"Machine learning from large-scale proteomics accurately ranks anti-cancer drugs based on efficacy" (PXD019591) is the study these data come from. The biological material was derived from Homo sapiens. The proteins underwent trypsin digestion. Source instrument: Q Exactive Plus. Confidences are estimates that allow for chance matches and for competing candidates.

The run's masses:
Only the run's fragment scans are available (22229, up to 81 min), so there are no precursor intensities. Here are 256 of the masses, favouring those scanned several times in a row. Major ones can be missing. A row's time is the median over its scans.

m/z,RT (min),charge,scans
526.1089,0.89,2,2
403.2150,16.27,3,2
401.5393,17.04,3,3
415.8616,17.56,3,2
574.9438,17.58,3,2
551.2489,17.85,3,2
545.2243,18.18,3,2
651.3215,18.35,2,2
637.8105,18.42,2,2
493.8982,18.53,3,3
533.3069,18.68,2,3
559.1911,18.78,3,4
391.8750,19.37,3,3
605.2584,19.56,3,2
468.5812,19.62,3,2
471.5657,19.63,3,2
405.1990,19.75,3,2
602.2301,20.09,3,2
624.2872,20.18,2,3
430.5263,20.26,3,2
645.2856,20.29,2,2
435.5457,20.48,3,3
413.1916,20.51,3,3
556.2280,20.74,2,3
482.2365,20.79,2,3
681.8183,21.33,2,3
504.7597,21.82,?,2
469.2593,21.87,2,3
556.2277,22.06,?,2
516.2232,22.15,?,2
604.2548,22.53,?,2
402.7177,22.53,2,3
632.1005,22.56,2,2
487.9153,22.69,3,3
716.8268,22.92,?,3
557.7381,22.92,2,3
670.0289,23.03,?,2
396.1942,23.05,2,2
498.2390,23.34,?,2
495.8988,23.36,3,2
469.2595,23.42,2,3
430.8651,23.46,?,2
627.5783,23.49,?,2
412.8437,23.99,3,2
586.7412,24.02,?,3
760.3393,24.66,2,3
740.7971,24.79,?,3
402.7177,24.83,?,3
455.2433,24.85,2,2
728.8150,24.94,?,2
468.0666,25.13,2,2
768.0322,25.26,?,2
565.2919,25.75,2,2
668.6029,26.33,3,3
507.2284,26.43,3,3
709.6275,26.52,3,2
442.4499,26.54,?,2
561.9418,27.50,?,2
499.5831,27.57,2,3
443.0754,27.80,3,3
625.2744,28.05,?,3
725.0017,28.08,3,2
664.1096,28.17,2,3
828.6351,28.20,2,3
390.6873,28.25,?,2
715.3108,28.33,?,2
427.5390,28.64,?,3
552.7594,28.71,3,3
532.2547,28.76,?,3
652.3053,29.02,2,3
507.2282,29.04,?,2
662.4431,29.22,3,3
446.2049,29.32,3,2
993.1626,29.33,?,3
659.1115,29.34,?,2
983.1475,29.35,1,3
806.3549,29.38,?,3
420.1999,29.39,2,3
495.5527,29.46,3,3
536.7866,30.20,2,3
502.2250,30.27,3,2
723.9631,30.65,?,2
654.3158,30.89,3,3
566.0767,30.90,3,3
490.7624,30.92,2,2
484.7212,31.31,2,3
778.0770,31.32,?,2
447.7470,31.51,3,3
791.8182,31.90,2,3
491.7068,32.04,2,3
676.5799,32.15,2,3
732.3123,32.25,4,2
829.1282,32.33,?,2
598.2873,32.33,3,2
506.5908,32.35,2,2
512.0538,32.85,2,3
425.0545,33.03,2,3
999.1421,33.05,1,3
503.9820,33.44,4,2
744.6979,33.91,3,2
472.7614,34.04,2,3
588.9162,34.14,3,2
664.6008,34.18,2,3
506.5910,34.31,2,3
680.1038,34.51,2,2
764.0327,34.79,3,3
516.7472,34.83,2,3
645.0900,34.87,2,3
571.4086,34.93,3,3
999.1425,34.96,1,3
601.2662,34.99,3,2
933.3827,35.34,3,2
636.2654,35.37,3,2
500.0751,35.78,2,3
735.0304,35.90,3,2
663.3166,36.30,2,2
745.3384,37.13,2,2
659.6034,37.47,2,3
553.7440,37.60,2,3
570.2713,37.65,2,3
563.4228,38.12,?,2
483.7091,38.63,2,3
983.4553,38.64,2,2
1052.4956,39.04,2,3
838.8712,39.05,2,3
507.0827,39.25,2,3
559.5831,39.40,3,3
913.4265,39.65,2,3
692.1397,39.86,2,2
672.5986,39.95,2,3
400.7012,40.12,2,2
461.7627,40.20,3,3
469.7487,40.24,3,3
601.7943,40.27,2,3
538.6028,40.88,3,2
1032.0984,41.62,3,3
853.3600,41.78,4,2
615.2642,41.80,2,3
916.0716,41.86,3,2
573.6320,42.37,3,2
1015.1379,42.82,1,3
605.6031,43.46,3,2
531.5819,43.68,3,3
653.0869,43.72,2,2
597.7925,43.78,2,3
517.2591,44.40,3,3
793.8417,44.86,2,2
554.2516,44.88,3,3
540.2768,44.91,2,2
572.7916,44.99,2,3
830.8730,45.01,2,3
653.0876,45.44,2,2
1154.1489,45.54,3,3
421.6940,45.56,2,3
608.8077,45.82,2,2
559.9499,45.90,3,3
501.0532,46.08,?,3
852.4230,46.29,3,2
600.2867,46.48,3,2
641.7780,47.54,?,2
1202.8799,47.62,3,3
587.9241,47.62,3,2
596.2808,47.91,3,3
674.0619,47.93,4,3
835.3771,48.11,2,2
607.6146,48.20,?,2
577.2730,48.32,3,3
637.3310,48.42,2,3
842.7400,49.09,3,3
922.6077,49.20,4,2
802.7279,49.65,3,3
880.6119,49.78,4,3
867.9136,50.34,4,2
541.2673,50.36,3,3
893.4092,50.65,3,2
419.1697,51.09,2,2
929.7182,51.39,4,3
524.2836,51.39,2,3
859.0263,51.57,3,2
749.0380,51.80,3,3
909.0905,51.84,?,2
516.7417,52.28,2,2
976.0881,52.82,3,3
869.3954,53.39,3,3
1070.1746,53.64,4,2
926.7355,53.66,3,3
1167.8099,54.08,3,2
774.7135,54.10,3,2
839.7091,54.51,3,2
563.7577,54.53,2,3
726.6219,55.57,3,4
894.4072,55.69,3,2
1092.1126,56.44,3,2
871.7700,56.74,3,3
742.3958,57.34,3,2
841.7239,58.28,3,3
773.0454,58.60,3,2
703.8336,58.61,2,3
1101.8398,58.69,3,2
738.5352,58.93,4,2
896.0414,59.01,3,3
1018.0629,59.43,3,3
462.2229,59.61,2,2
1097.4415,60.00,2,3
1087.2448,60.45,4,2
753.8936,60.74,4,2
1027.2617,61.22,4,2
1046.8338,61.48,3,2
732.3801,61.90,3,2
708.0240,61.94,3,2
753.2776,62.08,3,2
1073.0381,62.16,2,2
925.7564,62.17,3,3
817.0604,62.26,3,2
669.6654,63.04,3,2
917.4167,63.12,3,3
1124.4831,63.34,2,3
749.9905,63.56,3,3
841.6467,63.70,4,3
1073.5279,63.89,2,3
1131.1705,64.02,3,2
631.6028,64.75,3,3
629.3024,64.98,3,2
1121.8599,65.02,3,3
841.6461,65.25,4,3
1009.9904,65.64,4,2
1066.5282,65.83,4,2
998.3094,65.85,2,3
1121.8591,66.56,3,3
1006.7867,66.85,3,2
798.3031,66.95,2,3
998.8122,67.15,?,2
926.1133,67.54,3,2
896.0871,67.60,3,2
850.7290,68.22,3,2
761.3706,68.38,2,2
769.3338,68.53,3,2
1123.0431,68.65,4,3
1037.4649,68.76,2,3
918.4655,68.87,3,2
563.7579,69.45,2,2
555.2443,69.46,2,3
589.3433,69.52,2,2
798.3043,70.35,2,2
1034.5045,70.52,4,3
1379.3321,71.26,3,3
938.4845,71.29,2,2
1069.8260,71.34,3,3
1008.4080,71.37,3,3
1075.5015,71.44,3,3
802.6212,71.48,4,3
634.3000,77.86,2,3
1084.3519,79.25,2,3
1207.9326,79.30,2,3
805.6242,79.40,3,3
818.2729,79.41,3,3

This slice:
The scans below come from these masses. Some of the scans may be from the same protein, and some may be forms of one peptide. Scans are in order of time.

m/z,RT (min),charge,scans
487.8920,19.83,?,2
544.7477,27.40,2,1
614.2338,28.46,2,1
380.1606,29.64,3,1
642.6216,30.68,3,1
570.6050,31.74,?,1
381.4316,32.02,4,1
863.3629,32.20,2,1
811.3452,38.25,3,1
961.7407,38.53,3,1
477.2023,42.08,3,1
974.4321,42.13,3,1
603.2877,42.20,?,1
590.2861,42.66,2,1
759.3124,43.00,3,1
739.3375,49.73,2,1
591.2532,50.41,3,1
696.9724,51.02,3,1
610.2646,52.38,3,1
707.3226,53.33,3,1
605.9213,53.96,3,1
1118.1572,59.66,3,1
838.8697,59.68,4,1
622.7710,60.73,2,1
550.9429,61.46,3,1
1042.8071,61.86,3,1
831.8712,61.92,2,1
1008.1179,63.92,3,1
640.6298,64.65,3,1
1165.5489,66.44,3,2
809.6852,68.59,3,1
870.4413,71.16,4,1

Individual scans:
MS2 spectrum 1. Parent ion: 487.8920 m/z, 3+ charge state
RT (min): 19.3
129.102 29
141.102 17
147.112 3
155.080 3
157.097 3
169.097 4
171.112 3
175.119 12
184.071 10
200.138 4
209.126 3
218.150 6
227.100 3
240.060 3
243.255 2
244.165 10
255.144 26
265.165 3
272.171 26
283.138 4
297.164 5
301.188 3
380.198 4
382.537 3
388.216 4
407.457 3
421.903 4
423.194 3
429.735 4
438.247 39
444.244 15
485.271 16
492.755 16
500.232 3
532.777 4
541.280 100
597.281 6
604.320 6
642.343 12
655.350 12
Annotated peaks: 541.280 y10 2+ | 129.102 y1-H2O | 485.271 y5 | 492.755 y9 2+ | 184.071 b3-H3PO4 | 244.165 y2 | 604.320 y6-H2O | 380.198 y7 2+ | 388.216 y4 | 283.138 b4-H3PO4 | 500.232 int(PQHH) | 147.112 y1 | 301.188 y3 | 155.080 int(GP)
Shortlist:
* GGS[Phospho]VPPQHHPSGPK [99%]

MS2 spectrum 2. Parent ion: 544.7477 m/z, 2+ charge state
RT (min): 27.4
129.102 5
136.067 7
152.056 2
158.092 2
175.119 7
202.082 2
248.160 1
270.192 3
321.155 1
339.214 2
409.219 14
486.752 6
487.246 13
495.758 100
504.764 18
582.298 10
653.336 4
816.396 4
Annotated peaks: none
Shortlist: unidentified

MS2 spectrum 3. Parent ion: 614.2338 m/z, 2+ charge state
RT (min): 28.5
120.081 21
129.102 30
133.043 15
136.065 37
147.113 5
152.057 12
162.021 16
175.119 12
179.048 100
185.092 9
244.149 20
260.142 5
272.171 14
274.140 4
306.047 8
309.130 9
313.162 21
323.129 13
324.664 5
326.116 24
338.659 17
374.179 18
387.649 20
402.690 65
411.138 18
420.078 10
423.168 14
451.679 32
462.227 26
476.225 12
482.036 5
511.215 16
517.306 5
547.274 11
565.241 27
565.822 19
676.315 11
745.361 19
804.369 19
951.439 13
Annotated peaks: 179.048 y1 | 402.690 b8-H3PO4 2+ | 451.679 b8 2+ | 565.241 p-H3PO4 2+ | 326.116 y2 | 313.162 b3-H3PO4 | 120.081 Imm-F | 387.649 b6 2+ | 804.369 b8-H3PO4 | 411.138 b3 | 374.179 b7-H3PO4 2+ | 338.659 b6-H3PO4 2+ | 133.043 Imm-C(cam) | 423.168 b7 2+ | 951.439 b9-H3PO4 | 323.129 b5 2+ | 476.225 b9-H3PO4 2+ | 547.274 b5-H3PO4 | 676.315 b6-H3PO4 | 274.140 b5-H3PO4 2+
Shortlist:
* SRS[Phospho]PHEAGFC[Carbamidomethyl] [80%]
* S[Phospho]RSPHEAGFC[Carbamidomethyl] [20%]

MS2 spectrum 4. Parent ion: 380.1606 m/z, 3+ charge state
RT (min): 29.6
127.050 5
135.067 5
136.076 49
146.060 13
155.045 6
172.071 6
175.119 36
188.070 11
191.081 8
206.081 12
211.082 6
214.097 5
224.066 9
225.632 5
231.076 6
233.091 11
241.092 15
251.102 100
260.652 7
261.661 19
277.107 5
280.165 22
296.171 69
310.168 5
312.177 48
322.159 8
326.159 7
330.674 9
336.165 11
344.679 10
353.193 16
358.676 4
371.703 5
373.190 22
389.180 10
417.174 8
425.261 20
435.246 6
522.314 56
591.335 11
Annotated peaks: 251.102 a2 | 296.171 y5-H3PO4 2+ | 522.314 y4 | 136.076 Imm-Y | 312.177 y2 | 175.119 y1 | 425.261 y3 | 261.661 y4 2+ | 353.193 y6-H3PO4 2+ | 591.335 y5-H3PO4 | 172.071 int(GN)
Shortlist:
* DYGNS[Phospho]PLHR [99%]

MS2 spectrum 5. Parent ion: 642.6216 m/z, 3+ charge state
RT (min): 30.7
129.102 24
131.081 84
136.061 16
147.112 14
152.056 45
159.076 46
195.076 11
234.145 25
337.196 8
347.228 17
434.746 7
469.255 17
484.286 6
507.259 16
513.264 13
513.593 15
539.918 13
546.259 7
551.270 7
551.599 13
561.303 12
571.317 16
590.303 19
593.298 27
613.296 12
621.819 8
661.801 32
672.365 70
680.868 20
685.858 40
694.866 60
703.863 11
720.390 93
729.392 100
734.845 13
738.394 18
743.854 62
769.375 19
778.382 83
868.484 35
Annotated peaks: 131.081 a2 | 778.382 y14-H3PO4 2+ | 672.365 y6 | 159.076 b2 | 868.484 y8 | 234.145 y2 | 129.102 y1-H2O | 347.228 y3 | 469.255 y9-H3PO4 2+ | 571.317 y5 | 147.112 y1 | 561.303 y11-H3PO4 2+ | 434.746 y8 2+ | 484.286 y4
Shortlist:
* SANPT[Phospho]RPSS[Phospho]PVTSHISK [55%]
* SANPTRPS[Phospho]S[Phospho]PVTSHISK [35%]

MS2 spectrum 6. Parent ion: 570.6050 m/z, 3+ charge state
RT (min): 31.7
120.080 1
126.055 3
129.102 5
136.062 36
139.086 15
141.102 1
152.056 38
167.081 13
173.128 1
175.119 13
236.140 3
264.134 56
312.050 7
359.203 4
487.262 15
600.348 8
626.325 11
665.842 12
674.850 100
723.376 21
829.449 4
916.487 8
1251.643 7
Annotated peaks: 674.850 y13 2+ | 264.134 b3-H3PO4 | 723.376 y14 2+ | 487.262 y5 | 167.081 b2-H3PO4 | 175.119 y1 | 665.842 y13-H2O 2+ | 626.325 y12 2+ | 600.348 y6 | 916.487 y9 | 1251.643 y12 | 359.203 y3 | 829.449 y8
Shortlist:
* S[Phospho]PPPPTHSTQLGAPSR [99%]

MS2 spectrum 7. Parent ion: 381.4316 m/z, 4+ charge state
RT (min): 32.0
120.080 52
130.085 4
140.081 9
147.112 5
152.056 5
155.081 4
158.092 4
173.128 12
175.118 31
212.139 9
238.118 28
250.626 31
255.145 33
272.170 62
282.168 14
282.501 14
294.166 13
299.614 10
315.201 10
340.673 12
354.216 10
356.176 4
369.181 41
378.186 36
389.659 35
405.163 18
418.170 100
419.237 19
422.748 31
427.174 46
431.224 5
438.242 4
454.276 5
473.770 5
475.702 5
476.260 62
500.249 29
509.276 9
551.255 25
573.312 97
Annotated peaks: 418.170 b7-H2O 2+ | 573.312 y5 | 476.260 y4 | 272.170 y2 | 120.080 Imm-F | 427.174 b7 2+ | 378.186 b7-H3PO4 2+ | 389.659 b6-H2O 2+ | 255.145 y2-NH3 | 175.118 y1 | 250.626 b4-H3PO4 2+ | 500.249 b4-H3PO4 | 419.237 y3 | 294.166 b2 | 299.614 b4 2+ | 431.224 b3 | 475.702 b8 2+ | 155.081 int(GP) | 158.092 y1-NH3
Shortlist:
* HRHS[Phospho]PTGPPGFPR [99%]

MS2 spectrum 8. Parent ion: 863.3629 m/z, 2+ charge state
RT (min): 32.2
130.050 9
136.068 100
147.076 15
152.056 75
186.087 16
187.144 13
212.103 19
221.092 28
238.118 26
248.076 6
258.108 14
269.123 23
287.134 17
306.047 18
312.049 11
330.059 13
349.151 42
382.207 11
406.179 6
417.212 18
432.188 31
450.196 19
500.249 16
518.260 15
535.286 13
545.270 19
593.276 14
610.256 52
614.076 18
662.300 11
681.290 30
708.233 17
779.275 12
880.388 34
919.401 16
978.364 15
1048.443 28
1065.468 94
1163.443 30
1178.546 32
Annotated peaks: 1065.468 y10-H3PO4 | 610.256 y5-H3PO4 | 349.151 b3 | 880.388 y8-H3PO4 | 1178.546 y11-H3PO4 | 432.188 b4-H2O | 1163.443 y10 | 681.290 y6-H3PO4 | 221.092 b2 | 269.123 int(GQT-H2O) | 450.196 b4 | 545.270 b5-H2O | 708.233 y5 | 287.134 int(GQT) | 186.087 int(GQ) | 147.076 y1 | 978.364 y8 | 258.108 y2-H2O | 779.275 y6 | 130.050 y1-NH3
Shortlist:
* YGQTLGQAQAHS[Phospho]QEQ [99%]

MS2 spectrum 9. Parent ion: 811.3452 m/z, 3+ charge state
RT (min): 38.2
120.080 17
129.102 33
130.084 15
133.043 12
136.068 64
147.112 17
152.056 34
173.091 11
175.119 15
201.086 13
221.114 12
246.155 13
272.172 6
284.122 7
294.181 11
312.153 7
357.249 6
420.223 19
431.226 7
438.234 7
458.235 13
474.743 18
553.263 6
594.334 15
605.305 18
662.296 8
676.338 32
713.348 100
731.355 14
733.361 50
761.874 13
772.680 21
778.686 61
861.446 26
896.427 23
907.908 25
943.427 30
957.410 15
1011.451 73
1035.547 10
Annotated peaks: 1011.451 b9 | 778.686 p-H3PO4 3+ | 733.361 b7 | 129.102 y1-H2O | 676.338 b6 | 861.446 y8-H3PO4 | 896.427 b8 | 420.223 y4-H3PO4 | 605.305 b5 | 474.743 y9-H3PO4 2+ | 120.080 Imm-F | 147.112 y1 | 130.084 y1-NH3 | 201.086 int(AE) | 458.235 b4 | 133.043 Imm-C(cam) | 173.091 int(AE-CO) | 294.181 y2 | 662.296 y12-H3PO4 2+ | 431.226 y8-H3PO4 2+
Shortlist:
* RAETFAGYDC[Carbamidomethyl]TNSPTKN[Deamidated]GS[Phospho]FK [90%]

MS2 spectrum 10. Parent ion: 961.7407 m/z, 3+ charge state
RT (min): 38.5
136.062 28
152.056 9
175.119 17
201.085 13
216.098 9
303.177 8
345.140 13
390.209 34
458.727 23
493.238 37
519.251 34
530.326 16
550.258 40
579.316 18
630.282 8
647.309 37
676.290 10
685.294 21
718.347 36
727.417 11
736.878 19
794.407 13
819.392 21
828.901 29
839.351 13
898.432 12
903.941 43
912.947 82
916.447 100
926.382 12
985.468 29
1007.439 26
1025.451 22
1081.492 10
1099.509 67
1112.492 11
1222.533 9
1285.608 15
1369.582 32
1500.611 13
Annotated peaks: 916.447 y8 | 1099.509 y10-H3PO4 | 550.258 y10-H3PO4 2+ | 493.238 y9-H3PO4 2+ | 647.309 y5 | 718.347 y6 | 390.209 y3 | 519.251 y4 | 1369.582 b13 | 985.468 y9-H3PO4 | 1007.439 b10-H2O | 458.727 y8 2+ | 1025.451 b10 | 819.392 y7 | 685.294 b13 2+ | 175.119 y1 | 1285.608 y12-H3PO4 | 1500.611 b14 | 839.351 b8 | 345.140 int(SQE) | 201.085 b2 | 926.382 b9 | 898.432 y8-H2O | 1112.492 b11 | 676.290 b13-H2O 2+ | 1222.533 b12-H2O | 216.098 int(SQ) | 303.177 y2 | 630.282 y5-NH3
Shortlist:
* AETEEAAHSVSQEMSVNS[Phospho]PTAQESQR [99%]

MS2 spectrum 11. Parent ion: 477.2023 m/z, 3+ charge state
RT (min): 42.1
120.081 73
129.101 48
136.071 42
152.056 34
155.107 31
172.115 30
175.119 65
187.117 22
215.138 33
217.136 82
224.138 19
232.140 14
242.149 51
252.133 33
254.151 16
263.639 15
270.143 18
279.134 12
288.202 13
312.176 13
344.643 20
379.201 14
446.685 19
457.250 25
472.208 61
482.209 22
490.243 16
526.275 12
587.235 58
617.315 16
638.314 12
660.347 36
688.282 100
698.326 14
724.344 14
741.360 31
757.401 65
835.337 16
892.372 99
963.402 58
Annotated peaks: 688.282 y5 | 892.372 y7 | 120.081 Imm-F | 175.119 y1 | 472.208 y3 | 963.402 y8 | 587.235 y4 | 242.149 int(LAG) | 482.209 y8 2+ | 344.643 y5 2+ | 446.685 y7 2+ | 835.337 y6 | 312.176 y2
Shortlist:
* VS[Phospho]SLAGFTDC[Carbamidomethyl]HR [70%]
* VSS[Phospho]LAGFTDC[Carbamidomethyl]HR [25%]

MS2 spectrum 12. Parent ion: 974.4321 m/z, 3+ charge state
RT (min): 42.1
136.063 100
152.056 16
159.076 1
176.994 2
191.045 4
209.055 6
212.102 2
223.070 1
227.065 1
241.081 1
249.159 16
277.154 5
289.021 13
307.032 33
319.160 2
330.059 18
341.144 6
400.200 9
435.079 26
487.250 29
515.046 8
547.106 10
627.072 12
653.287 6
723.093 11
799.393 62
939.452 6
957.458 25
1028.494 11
Annotated peaks: 799.393 y9 | 487.250 y5 | 957.458 y11 | 249.159 a2 | 1028.494 y12 | 400.200 y9 2+ | 939.452 y11-H2O | 341.144 int(PAGD) | 277.154 b2 | 319.160 y3 | 212.102 int(PGG)
Shortlist:
* YISNTFS[Phospho]PSKAEGDSAGTAGTPGGTPAGDK [30%]
* YISNTFSPSKAEGDS[Phospho]AGTAGTPGGTPAGDK [10%]
* YISNTFSPS[Phospho]KAEGDSAGTAGTPGGTPAGDK [5%]
* YIS[Phospho]NTFSPSKAEGDSAGTAGTPGGTPAGDK [5%]

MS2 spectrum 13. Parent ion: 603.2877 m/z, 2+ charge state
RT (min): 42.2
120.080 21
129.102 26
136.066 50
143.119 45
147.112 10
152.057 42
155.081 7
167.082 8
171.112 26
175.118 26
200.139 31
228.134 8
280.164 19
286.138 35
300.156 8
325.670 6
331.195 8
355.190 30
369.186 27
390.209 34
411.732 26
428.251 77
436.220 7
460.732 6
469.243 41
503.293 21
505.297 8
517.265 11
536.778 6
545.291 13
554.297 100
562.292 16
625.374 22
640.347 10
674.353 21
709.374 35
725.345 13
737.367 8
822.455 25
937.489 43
Annotated peaks: 554.297 p-H3PO4 2+ | 143.119 a2 | 937.489 y8-H3PO4 | 469.243 y8-H3PO4 2+ | 286.138 b3 | 709.374 y6-H3PO4 | 390.209 y3 | 355.190 y6-H3PO4 2+ | 175.118 y1 | 411.732 y7-H3PO4 2+ | 171.112 b2 | 822.455 y7-H3PO4 | 503.293 y4 | 640.347 y5
Shortlist:
* GLDIS[Phospho]HISQR [99%]

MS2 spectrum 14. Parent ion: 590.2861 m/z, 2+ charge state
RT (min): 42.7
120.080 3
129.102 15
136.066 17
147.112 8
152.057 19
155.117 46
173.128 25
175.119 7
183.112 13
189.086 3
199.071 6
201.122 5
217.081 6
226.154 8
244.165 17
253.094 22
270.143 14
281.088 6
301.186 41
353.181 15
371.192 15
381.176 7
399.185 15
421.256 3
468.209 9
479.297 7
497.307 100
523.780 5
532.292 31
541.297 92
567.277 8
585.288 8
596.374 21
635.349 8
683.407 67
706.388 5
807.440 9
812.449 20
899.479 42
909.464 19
Annotated peaks: 497.307 y5 | 541.297 p-H3PO4 2+ | 683.407 y7 | 899.479 y9 | 301.186 y3 | 173.128 int(IS-CO) | 253.094 a2 | 596.374 y6 | 812.449 y8 | 244.165 y2 | 129.102 y1-H2O | 399.185 b4-H3PO4 | 270.143 b3-H3PO4 | 183.112 b2-H3PO4 | 147.112 y1 | 226.154 y2-H2O | 585.288 b6-H3PO4 | 281.088 b2 | 199.071 int(SE-H2O) | 217.081 int(SE) | 201.122 int(IS) | 189.086 int(SE-CO)
Shortlist:
* S[Phospho]ISESVPVGPK [99%]

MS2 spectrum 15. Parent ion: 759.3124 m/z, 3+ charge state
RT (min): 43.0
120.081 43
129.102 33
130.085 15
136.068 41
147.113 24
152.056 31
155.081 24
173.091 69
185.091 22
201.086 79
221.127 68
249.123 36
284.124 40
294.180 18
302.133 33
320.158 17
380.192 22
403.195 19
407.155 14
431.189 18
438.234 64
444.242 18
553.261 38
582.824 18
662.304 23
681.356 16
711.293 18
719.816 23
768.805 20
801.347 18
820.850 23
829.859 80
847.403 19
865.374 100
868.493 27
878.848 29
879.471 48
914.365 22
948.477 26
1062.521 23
Relative to scan 9, the neutral mass is about 156.10 Da lighter. The peaks in common include that scan's y1 and y2. Shifted by that mass: scan 9's b4 to 302.133 (b3 here).
Annotated peaks: 865.374 y16-H3PO4 2+ | 829.859 y15-H3PO4 2+ | 201.086 b2 | 173.091 a2 | 221.127 int(TF-CO) | 438.234 y4 | 120.081 Imm-F | 284.124 b3-H2O | 553.261 y5 | 249.123 int(TF) | 302.133 b3 | 129.102 y1-H2O | 878.848 y15 2+ | 948.477 y9-H3PO4 | 147.113 y1 | 662.304 y12-H3PO4 2+ | 719.816 y13-H3PO4 2+ | 1062.521 y10-H3PO4 | 185.091 int(SP) | 914.365 y16 2+ | 768.805 y13 2+ | 294.180 y2 | 431.189 b4-H2O | 801.347 y14-H3PO4 2+ | 711.293 y12 2+ | 320.158 int(TFA) | 681.356 y6 | 130.085 y1-NH3 | 407.155 int(AGYD)
Shortlist:
* AETFAGYDC[Carbamidomethyl]TNSPT[Phospho]KN[Deamidated]GSFK [80%]

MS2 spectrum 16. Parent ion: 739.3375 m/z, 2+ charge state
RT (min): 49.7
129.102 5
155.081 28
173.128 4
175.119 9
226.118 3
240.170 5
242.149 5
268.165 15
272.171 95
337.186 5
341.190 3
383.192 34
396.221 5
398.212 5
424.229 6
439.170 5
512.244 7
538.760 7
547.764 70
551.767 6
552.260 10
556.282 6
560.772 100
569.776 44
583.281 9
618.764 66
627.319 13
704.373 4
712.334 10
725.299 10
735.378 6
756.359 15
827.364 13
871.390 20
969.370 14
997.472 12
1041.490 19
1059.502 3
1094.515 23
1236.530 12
Annotated peaks: 272.171 y2 | 618.764 y11 2+ | 569.776 y11-H3PO4 2+ | 383.192 int(PGLD) | 155.081 int(PG) | 871.390 y8-H3PO4 | 1041.490 y10-H3PO4 | 268.165 int(GIP) | 756.359 y7-H3PO4 | 969.370 y8 | 627.319 y6-H3PO4 | 1236.530 y11 | 725.299 y6 | 175.119 y1 | 556.282 y5-H3PO4 | 735.378 b8-H2O | 242.149 b3 | 396.221 b5 | 439.170 y3 | 341.190 y3-H3PO4
Shortlist:
* AGIPGLDEANTS[Phospho]PR [99%]

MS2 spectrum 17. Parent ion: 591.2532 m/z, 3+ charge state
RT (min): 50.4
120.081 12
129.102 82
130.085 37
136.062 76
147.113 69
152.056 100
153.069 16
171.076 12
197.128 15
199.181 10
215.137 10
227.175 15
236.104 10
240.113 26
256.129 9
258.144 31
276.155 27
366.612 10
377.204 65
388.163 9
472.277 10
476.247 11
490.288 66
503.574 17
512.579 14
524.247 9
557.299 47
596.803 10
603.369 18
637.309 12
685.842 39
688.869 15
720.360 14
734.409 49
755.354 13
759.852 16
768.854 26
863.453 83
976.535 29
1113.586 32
Annotated peaks: 863.453 y7 | 129.102 y1-H2O | 147.113 y1 | 490.288 y4 | 377.204 y3 | 734.409 y6 | 557.299 y9 2+ | 685.842 y11 2+ | 130.085 y1-NH3 | 1113.586 y9 | 258.144 y2-H2O | 976.535 y8 | 276.155 y2 | 603.369 y5 | 197.128 int(LT-H2O) | 227.175 int(IL) | 720.360 y12-H3PO4 2+ | 637.309 y10 2+ | 171.076 b2-CH4SO | 199.181 int(IL-CO) | 215.137 int(LT) | 472.277 y4-H2O
Shortlist:
* M[Oxidation]SS[Phospho]PC[Carbamidomethyl]HIEMILTEK [90%]
* M[Oxidation]S[Phospho]SPC[Carbamidomethyl]HIEMILTEK [10%]

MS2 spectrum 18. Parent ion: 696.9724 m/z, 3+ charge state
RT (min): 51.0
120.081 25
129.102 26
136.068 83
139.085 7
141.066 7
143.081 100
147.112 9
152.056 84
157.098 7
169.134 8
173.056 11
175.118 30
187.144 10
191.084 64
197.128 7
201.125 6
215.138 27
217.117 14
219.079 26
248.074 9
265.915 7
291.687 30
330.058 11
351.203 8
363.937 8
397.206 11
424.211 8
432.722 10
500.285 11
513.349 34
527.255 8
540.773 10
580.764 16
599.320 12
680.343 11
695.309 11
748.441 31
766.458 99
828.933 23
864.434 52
Annotated peaks: 766.458 y7-H3PO4 | 191.084 a2 | 864.434 y7 | 513.349 y4 | 291.687 y5-H3PO4 2+ | 129.102 y1-H2O | 219.079 b2 | 680.343 y5 | 397.206 int(PGLE) | 432.722 y7 2+ | 147.112 y1 | 424.211 y7-NH3 2+
Shortlist:
* SMGTGDT[Phospho]PGLEVPSS[Phospho]PLRK [65%]
* SMGT[Phospho]GDTPGLEVPSS[Phospho]PLRK [20%]

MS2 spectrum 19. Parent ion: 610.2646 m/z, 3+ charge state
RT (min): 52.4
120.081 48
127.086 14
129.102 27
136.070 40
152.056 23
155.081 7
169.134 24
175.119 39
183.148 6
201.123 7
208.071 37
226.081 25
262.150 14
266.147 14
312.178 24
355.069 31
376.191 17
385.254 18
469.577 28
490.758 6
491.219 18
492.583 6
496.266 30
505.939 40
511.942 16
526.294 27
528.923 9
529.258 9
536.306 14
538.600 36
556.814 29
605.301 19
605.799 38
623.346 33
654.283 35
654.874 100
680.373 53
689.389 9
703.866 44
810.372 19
Annotated peaks: 680.373 y8 | 120.081 Imm-F | 623.346 y7 | 129.102 y1-H2O | 526.294 y6 | 312.178 y7 2+ | 605.301 y13 2+
Shortlist:
* FAFS[Phospho]SEDEGVGPGPAGPK [35%]
* FAFSS[Phospho]EDEGVGPGPAGPK [25%]

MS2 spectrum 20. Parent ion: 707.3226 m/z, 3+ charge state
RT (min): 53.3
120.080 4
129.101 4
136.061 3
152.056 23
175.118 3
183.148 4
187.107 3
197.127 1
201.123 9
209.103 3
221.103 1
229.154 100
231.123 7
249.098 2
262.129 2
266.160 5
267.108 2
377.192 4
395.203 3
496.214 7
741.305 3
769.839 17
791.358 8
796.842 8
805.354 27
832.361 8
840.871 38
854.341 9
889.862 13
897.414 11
Annotated peaks: 229.154 y2 | 840.871 b15-H3PO4 2+ | 805.354 b14-H3PO4 2+ | 769.839 b13-H3PO4 2+ | 889.862 b15 2+ | 897.414 b16-H3PO4 2+ | 854.341 b14 2+ | 266.160 b2 | 120.080 Imm-F | 377.192 b3-H2O | 209.103 int(HA) | 395.203 b3 | 267.108 int(HE) | 249.098 int(HE-H2O)
Shortlist:
* KHEFMSDTNLS[Phospho]EHAAIPL [55%]
* KHEFMS[Phospho]DTNLSEHAAIPL [20%]
* KHEFMSDT[Phospho]NLSEHAAIPL [10%]

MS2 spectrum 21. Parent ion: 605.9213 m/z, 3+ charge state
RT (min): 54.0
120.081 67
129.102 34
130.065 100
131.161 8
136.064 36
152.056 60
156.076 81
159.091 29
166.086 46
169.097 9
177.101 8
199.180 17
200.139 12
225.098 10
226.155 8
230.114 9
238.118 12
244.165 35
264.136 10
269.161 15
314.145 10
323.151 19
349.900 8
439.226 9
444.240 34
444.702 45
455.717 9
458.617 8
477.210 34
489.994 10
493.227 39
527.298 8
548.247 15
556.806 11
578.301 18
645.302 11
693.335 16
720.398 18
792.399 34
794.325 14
Annotated peaks: 156.076 y1 | 477.210 y4 | 159.091 Imm-W | 323.151 y6 2+ | 720.398 b8-H3PO4 | 548.247 y5 | 269.161 b3-H3PO4 | 200.139 b2 | 645.302 y6 | 314.145 y3 | 225.098 y2-H2O
Shortlist:
* KAS[Phospho]PPSGLWS[Phospho]PAYASH [85%]
* KASPPS[Phospho]GLWS[Phospho]PAYASH [10%]

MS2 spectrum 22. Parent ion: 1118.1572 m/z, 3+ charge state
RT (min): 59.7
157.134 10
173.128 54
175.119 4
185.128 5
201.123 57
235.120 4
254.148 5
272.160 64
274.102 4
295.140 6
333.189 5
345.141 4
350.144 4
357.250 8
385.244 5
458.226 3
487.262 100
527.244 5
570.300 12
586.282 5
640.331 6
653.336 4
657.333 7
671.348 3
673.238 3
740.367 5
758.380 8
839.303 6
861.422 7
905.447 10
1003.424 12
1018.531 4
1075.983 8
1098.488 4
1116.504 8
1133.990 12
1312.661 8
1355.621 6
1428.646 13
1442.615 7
Annotated peaks: 487.262 y5 | 272.160 b3 | 201.123 b2 | 173.128 a2 | 1428.646 y14 | 1003.424 y9 | 570.300 y6-H3PO4 | 157.134 int(AI-CO) | 905.447 y9-H3PO4 | 357.250 a4 | 758.380 y8-H3PO4 | 1116.504 y10 | 640.331 b7-H2O | 185.128 int(AI) | 254.148 b3-H2O | 385.244 b4 | 333.189 y3 | 175.119 y1 | 235.120 int(PH) | 350.144 int(PHD) | 345.141 int(SDAA) | 274.102 int(SDA) | 1018.531 y10-H3PO4 | 1098.488 y10-H2O | 673.238 int(PHDYC[Carbamidomethyl]) | 671.348 y7-H3PO4
Shortlist:
* TVAISDAAQLPHDYC[Carbamidomethyl]TT[Phospho]PGGTLFSTT[Phospho]PGGTR [40%]
* TVAIS[Phospho]DAAQLPHDYC[Carbamidomethyl]TTPGGTLFSTT[Phospho]PGGTR [25%]
* TVAISDAAQLPHDYC[Carbamidomethyl]T[Phospho]TPGGTLFSTT[Phospho]PGGTR [10%]
* TVAISDAAQLPHDY[Phospho]C[Carbamidomethyl]TTPGGTLFSTT[Phospho]PGGTR [10%]

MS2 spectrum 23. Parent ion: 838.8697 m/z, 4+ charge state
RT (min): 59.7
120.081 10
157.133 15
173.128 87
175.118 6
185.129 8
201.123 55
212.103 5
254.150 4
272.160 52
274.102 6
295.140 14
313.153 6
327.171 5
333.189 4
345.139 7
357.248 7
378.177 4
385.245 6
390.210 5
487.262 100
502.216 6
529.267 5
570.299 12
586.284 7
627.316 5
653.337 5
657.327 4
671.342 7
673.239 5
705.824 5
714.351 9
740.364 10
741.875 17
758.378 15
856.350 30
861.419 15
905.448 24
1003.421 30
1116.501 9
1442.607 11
Annotated peaks: 487.262 y5 | 173.128 a2 | 201.123 b2 | 272.160 b3 | 1003.421 y9 | 856.350 y8 | 905.448 y9-H3PO4 | 741.875 b14 2+ | 758.378 y8-H3PO4 | 157.133 int(AI-CO) | 570.299 y6-H3PO4 | 120.081 Imm-F | 1116.501 y10 | 185.129 int(AI) | 357.248 a4 | 671.342 y7-H3PO4 | 345.139 int(SDAA) | 274.102 int(SDA) | 385.245 b4 | 313.153 int(PGGT) | 175.118 y1 | 502.216 y9 2+ | 673.239 int(PHDYC[Carbamidomethyl]) | 390.210 y4 | 705.824 y14-H2O 2+ | 212.103 int(PGG) | 333.189 y3 | 254.150 b3-H2O
Shortlist:
* TVAISDAAQLPHDYC[Carbamidomethyl]TT[Phospho]PGGTLFSTT[Phospho]PGGTR [45%]
* TVAISDAAQLPHDYC[Carbamidomethyl]TTPGGT[Phospho]LFSTT[Phospho]PGGTR [20%]
* TVAISDAAQLPHDYC[Carbamidomethyl]T[Phospho]TPGGTLFSTT[Phospho]PGGTR [10%]
* TVAIS[Phospho]DAAQLPHDYC[Carbamidomethyl]TTPGGTLFSTT[Phospho]PGGTR [5%]

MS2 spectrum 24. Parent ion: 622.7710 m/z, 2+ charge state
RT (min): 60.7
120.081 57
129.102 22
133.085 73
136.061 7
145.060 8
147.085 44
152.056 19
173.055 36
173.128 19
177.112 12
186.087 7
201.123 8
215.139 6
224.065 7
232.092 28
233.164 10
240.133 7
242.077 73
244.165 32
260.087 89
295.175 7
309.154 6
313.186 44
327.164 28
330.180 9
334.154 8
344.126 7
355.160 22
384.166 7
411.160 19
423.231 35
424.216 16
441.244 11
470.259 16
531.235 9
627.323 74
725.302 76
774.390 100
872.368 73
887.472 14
Annotated peaks: 774.390 y6-H3PO4 | 260.087 b3 | 725.302 y5 | 627.323 y5-H3PO4 | 242.077 b3-H2O | 872.368 y6 | 120.081 Imm-F | 313.186 y3-H3PO4 | 173.055 b2 | 244.165 y2 | 232.092 a3 | 129.102 y1-H2O | 355.160 b4-H2O | 173.128 int(SL-CO) | 411.160 y3 | 887.472 y7-H3PO4 | 441.244 y4-H3PO4 | 201.123 int(SL) | 145.060 a2 | 334.154 int(FW)
Shortlist:
* DGSLFWQS[Phospho]PK [99%]

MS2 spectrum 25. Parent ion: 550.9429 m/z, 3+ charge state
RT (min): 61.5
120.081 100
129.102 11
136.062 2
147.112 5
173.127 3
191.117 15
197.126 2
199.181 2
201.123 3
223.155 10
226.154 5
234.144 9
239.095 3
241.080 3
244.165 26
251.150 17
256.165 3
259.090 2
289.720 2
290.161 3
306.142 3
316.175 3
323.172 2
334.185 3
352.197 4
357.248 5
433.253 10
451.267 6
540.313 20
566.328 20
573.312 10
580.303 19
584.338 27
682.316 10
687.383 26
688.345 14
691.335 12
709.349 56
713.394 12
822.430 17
Annotated peaks: 120.081 Imm-F | 709.349 b6 | 584.338 y6-H3PO4 | 244.165 y2 | 580.303 b5 | 822.430 b7 | 251.150 b2 | 691.335 b6-H2O | 129.102 y1-H2O | 223.155 a2 | 682.316 y6 | 433.253 b4-H2O | 451.267 b4 | 147.112 y1 | 226.154 y2-H2O | 357.248 y3 | 352.197 b3 | 241.080 int(EE-H2O) | 306.142 int(FGT) | 334.185 b3-H2O | 201.123 int(TV) | 173.127 int(TV-CO) | 259.090 int(EE)
Shortlist:
* HLTVEELFGTS[Phospho]LPK [65%]
* HLTVEELFGT[Phospho]SLPK [35%]

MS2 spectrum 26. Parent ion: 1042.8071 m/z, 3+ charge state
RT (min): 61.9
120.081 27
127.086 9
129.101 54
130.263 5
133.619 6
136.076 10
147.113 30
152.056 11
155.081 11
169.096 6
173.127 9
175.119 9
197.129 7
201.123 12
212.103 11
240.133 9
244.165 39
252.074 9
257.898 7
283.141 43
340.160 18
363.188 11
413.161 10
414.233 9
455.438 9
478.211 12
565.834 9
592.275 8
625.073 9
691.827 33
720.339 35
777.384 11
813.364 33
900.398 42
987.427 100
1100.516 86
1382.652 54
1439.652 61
Annotated peaks: 987.427 y9 | 1100.516 y10 | 1439.652 y14 | 1382.652 y13 | 283.141 int(PGQ) | 900.398 y8 | 720.339 y14 2+ | 813.364 y7 | 691.827 y13 2+ | 147.113 y1 | 120.081 Imm-F | 340.160 int(GPGQ) | 201.123 int(IS) | 478.211 y4 | 155.081 int(GP) | 212.103 int(GPG) | 363.188 y3 | 136.076 Imm-Y | 173.127 int(IS-CO) | 127.086 int(GP-CO)
Shortlist:
* KISENS[Phospho]YSLDDLEIGPGQLSSSTFDSEK [30%]
* KIS[Phospho]ENSYSLDDLEIGPGQLSSSTFDSEK [25%]
* KISENSYS[Phospho]LDDLEIGPGQLSSSTFDSEK [25%]
* KISENSY[Phospho]SLDDLEIGPGQLSSSTFDSEK [5%]

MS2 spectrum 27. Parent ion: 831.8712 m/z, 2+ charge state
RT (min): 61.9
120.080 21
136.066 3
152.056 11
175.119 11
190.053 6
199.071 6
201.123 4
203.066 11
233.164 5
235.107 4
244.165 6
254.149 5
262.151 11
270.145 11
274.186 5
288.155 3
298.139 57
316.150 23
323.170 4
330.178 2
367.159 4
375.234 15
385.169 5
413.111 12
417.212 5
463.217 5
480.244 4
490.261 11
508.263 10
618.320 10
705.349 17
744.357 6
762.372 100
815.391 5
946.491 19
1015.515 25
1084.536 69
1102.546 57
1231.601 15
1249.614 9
Annotated peaks: 762.372 y7 | 1102.546 y11-H3PO4 | 298.139 b3-H2O | 1015.515 y10-H3PO4 | 316.150 b3 | 120.080 Imm-F | 946.491 y9 | 705.349 y6 | 375.234 y3 | 262.151 y2 | 490.261 y4 | 203.066 b2 | 175.119 y1 | 508.263 y10-H3PO4 2+ | 618.320 y5 | 1249.614 y12-H3PO4 | 744.357 y7-H2O | 463.217 b4 | 417.212 y8 2+ | 815.391 y8-H2O | 235.107 int(FS) | 201.123 int(SL) | 288.155 a3
Shortlist:
* DSLFSS[Phospho]LAGSQDLSR [98%]

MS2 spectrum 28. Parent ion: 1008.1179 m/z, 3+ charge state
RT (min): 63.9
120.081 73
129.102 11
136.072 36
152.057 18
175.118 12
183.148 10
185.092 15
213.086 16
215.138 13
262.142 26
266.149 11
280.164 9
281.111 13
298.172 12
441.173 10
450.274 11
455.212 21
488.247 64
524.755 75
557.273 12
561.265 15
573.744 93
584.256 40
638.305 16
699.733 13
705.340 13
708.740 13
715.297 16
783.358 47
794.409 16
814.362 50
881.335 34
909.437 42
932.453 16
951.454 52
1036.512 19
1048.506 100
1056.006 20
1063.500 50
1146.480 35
Annotated peaks: 1048.506 y10-H3PO4 | 573.744 y10 2+ | 524.755 y10-H3PO4 2+ | 488.247 y4 | 951.454 y9-H3PO4 | 814.362 b7 | 783.358 y7-H3PO4 | 584.256 b5 | 1146.480 y10 | 881.335 y7 | 455.212 b4 | 1056.006 y19-H3PO4 2+ | 213.086 b2 | 715.297 b6 | 185.092 a2 | 557.273 y5-H3PO4 | 175.118 y1 | 298.172 a3 | 266.149 int(PPA) | 441.173 y7 2+
Shortlist:
* DPLEEMVPLSHLEEEQPPAPES[Phospho]PESR [90%]

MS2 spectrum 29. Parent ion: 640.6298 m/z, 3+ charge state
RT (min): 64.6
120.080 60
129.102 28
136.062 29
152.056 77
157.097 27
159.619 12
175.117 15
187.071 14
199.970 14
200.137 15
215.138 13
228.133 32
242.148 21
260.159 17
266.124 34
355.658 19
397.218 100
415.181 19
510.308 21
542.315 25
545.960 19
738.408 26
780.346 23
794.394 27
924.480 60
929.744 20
Annotated peaks: 397.218 y3 | 924.480 y8 | 228.133 b2 | 738.408 y6 | 780.346 y14-H2O 2+ | 242.148 y2-H2O | 510.308 y4 | 415.181 int(LGED) | 260.159 y2 | 200.137 a2
Shortlist:
* VQDTS[Phospho]NTGLGEDIIHQL [45%]
* VQDTSNT[Phospho]GLGEDIIHQL [25%]
* VQDT[Phospho]SNTGLGEDIIHQL [20%]

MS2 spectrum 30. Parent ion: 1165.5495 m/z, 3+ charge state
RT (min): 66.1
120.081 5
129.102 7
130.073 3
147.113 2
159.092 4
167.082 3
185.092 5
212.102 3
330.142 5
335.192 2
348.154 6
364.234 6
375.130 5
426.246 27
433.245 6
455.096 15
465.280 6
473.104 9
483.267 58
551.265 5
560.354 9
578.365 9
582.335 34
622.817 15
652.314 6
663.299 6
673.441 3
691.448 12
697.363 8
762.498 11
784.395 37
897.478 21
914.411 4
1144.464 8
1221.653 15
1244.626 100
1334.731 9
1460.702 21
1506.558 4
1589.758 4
Annotated peaks: 1244.626 y12 | 483.267 y5 | 784.395 y8 | 582.335 y6 | 426.246 y4 | 897.478 y9 | 1460.702 y14 | 622.817 y12 2+ | 1221.653 b12 | 691.448 b6 | 1334.731 b13 | 578.365 b5 | 560.354 b5-H2O | 697.363 y7 | 348.154 int(PSY) | 364.234 b3 | 663.299 int(PSYISD) | 465.280 b4 | 120.081 Imm-F | 185.092 int(PS) | 330.142 int(PSY-H2O) | 673.441 b6-H2O | 167.082 int(PS-H2O)
Shortlist:
* ILHTLLASGEDALDFT[Phospho]QESEPSYISDVGPPGR [95%]

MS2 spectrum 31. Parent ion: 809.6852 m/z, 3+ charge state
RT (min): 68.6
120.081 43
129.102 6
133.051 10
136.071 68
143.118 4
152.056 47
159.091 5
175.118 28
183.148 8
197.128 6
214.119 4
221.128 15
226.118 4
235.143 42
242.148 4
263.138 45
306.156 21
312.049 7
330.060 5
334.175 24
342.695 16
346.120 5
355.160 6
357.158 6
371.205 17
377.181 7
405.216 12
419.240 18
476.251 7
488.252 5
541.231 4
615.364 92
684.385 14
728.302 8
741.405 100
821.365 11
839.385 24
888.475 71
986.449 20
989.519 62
Annotated peaks: 741.405 y7-H3PO4 | 615.364 y5 | 888.475 y8-H3PO4 | 989.519 y9-H3PO4 | 263.138 b2 | 120.081 Imm-F | 235.143 a2 | 175.118 y1 | 334.175 b3 | 839.385 y7 | 306.156 y2 | 986.449 y8 | 419.240 y3 | 371.205 y7-H3PO4 2+ | 342.695 y6-H3PO4 2+ | 684.385 y6-H3PO4 | 405.216 b4 | 821.365 b8 | 377.181 int(YAAA) | 476.251 b5 | 197.128 int(PV) | 214.119 int(AAA)
Shortlist:
* VYAAATEDMDC[Carbamidomethyl]LTFGS[Phospho]PVLMR [99%]

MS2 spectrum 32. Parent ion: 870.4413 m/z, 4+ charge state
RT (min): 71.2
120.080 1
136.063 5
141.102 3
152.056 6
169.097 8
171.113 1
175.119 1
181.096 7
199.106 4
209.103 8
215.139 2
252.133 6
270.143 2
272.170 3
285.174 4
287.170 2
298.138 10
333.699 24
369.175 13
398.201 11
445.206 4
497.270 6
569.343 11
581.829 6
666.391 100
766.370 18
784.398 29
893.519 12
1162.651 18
Annotated peaks: 666.391 y6 | 784.398 b7 | 333.699 y6 2+ | 1162.651 y11 | 369.175 int(PAEA) | 893.519 y8 | 569.343 y5 | 398.201 int(PTAQ) | 298.138 int(PAE) | 209.103 b2 | 169.097 int(AP) | 181.096 int(PT-H2O) | 497.270 int(PTAQV) | 581.829 y11 2+ | 252.133 int(APT-H2O) | 199.106 int(PT) | 285.174 y5 2+ | 272.170 y2 | 141.102 int(AP-CO) | 270.143 int(APT) | 215.139 int(TI) | 171.113 int(PT-CO) | 175.119 y1
Shortlist:
* HAPTYTIPLS[Phospho]PVLS[Phospho]PTLPAEAPTAQVPPSLPR [70%]
* HAPTYTIPLS[Phospho]PVLSPT[Phospho]LPAEAPTAQVPPSLPR [10%]
* HAPTYTIPLSPVLS[Phospho]PT[Phospho]LPAEAPTAQVPPSLPR [5%]

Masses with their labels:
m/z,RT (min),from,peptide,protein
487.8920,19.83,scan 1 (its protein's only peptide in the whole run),GGS[Phospho]VPPQHHPSGPK,SNX18 (rests on one peptide)
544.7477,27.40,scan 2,unknown,-
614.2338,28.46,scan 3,SRS[Phospho]PHEAGFC[Carbamidomethyl] (site uncertain),RBM12
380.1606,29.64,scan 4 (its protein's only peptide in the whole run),DYGNS[Phospho]PLHR,PTBP1 (rests on one peptide)
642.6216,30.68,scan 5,SANPT[Phospho]RPSS[Phospho]PVTSHISK (site uncertain),BAP1
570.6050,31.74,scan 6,S[Phospho]PPPPTHSTQLGAPSR,MEF2D
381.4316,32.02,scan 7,HRHS[Phospho]PTGPPGFPR,RBM10
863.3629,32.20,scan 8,YGQTLGQAQAHS[Phospho]QEQ,FUBP3
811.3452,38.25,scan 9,RAETFAGYDC[Carbamidomethyl]TNSPTKN[Deamidated]GS[Phospho]FK,ARHGEF18
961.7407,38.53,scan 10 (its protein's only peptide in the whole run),AETEEAAHSVSQEMSVNS[Phospho]PTAQESQR,ZBTB40 (rests on one peptide)
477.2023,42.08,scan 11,VS[Phospho]SLAGFTDC[Carbamidomethyl]HR (site uncertain),TRPM7
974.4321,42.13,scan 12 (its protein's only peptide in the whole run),YISNTFS[Phospho]PSKAEGDSAGTAGTPGGTPAGDK (only a guess),"SMARCD2, if the peptide is right (rests on one peptide)"
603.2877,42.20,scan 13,GLDIS[Phospho]HISQR,NUP93
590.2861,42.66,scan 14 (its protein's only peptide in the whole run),S[Phospho]ISESVPVGPK,USP5 (rests on one peptide)
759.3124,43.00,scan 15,AETFAGYDC[Carbamidomethyl]TNSPT[Phospho]KN[Deamidated]GSFK (uncertain),"ARHGEF18, if the peptide is right"
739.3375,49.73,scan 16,AGIPGLDEANTS[Phospho]PR,DOCK2
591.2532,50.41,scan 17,M[Oxidation]SS[Phospho]PC[Carbamidomethyl]HIEMILTEK (site uncertain),RPL17
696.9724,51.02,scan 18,SMGTGDT[Phospho]PGLEVPSS[Phospho]PLRK (site uncertain),ZC3HC1
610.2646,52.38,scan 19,FAFS[Phospho]SEDEGVGPGPAGPK (only a guess),"MAST3, if the peptide is right"
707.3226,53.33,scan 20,KHEFMSDTNLS[Phospho]EHAAIPL (site uncertain),DOCK2
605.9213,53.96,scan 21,KAS[Phospho]PPSGLWS[Phospho]PAYASH (site uncertain),NUP210
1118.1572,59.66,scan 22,TVAISDAAQLPHDYC[Carbamidomethyl]TT[Phospho]PGGTLFSTT[Phospho]PGGTR (only a guess),"EIF4EBP2, if the peptide is right"
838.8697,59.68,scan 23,TVAISDAAQLPHDYC[Carbamidomethyl]TT[Phospho]PGGTLFSTT[Phospho]PGGTR (only a guess),"EIF4EBP2, if the peptide is right"
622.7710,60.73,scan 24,DGSLFWQS[Phospho]PK,UBA6
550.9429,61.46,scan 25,HLTVEELFGTS[Phospho]LPK (site uncertain),DCP1A
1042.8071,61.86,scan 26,KISENS[Phospho]YSLDDLEIGPGQLSSSTFDSEK (site uncertain),LIMA1
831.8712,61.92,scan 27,DSLFSS[Phospho]LAGSQDLSR,ARHGEF18
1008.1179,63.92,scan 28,DPLEEMVPLSHLEEEQPPAPES[Phospho]PESR,MAST3
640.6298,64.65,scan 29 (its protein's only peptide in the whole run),VQDTS[Phospho]NTGLGEDIIHQL (site uncertain),WDR75 (rests on one peptide)
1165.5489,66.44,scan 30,ILHTLLASGEDALDFT[Phospho]QESEPSYISDVGPPGR,NUP93
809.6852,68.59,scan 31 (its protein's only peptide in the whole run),VYAAATEDMDC[Carbamidomethyl]LTFGS[Phospho]PVLMR,FEN1 (rests on one peptide)
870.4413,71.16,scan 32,HAPTYTIPLS[Phospho]PVLS[Phospho]PTLPAEAPTAQVPPSLPR (site uncertain),DCP1A

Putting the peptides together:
- Scans 9 and 27: 2 peptides of Rho guanine nucleotide exchange factor 18 (ARHGEF18, Q6ZSZ5). These scans cover residues 62-76 and 909-929 of its 1361 residues. Scan 15 may belong here too.
- Scans 13 and 30: 2 peptides of Nuclear pore complex protein Nup93 (NUP93, Q8N1F7). These scans cover residues 68-77 and 144-175 of its 819 residues.
- Scans 16 and 20: 2 peptides of Dedicator of cytokinesis protein 2 (DOCK2, Q92608). These scans cover residues 1726-1743 and 1769-1782 of its 1830 residues.
- Scans 25 and 32: 2 peptides of mRNA-decapping enzyme 1A (DCP1A, Q9NPI6). These scans cover residues 216-229 and 306-337 of its 582 residues.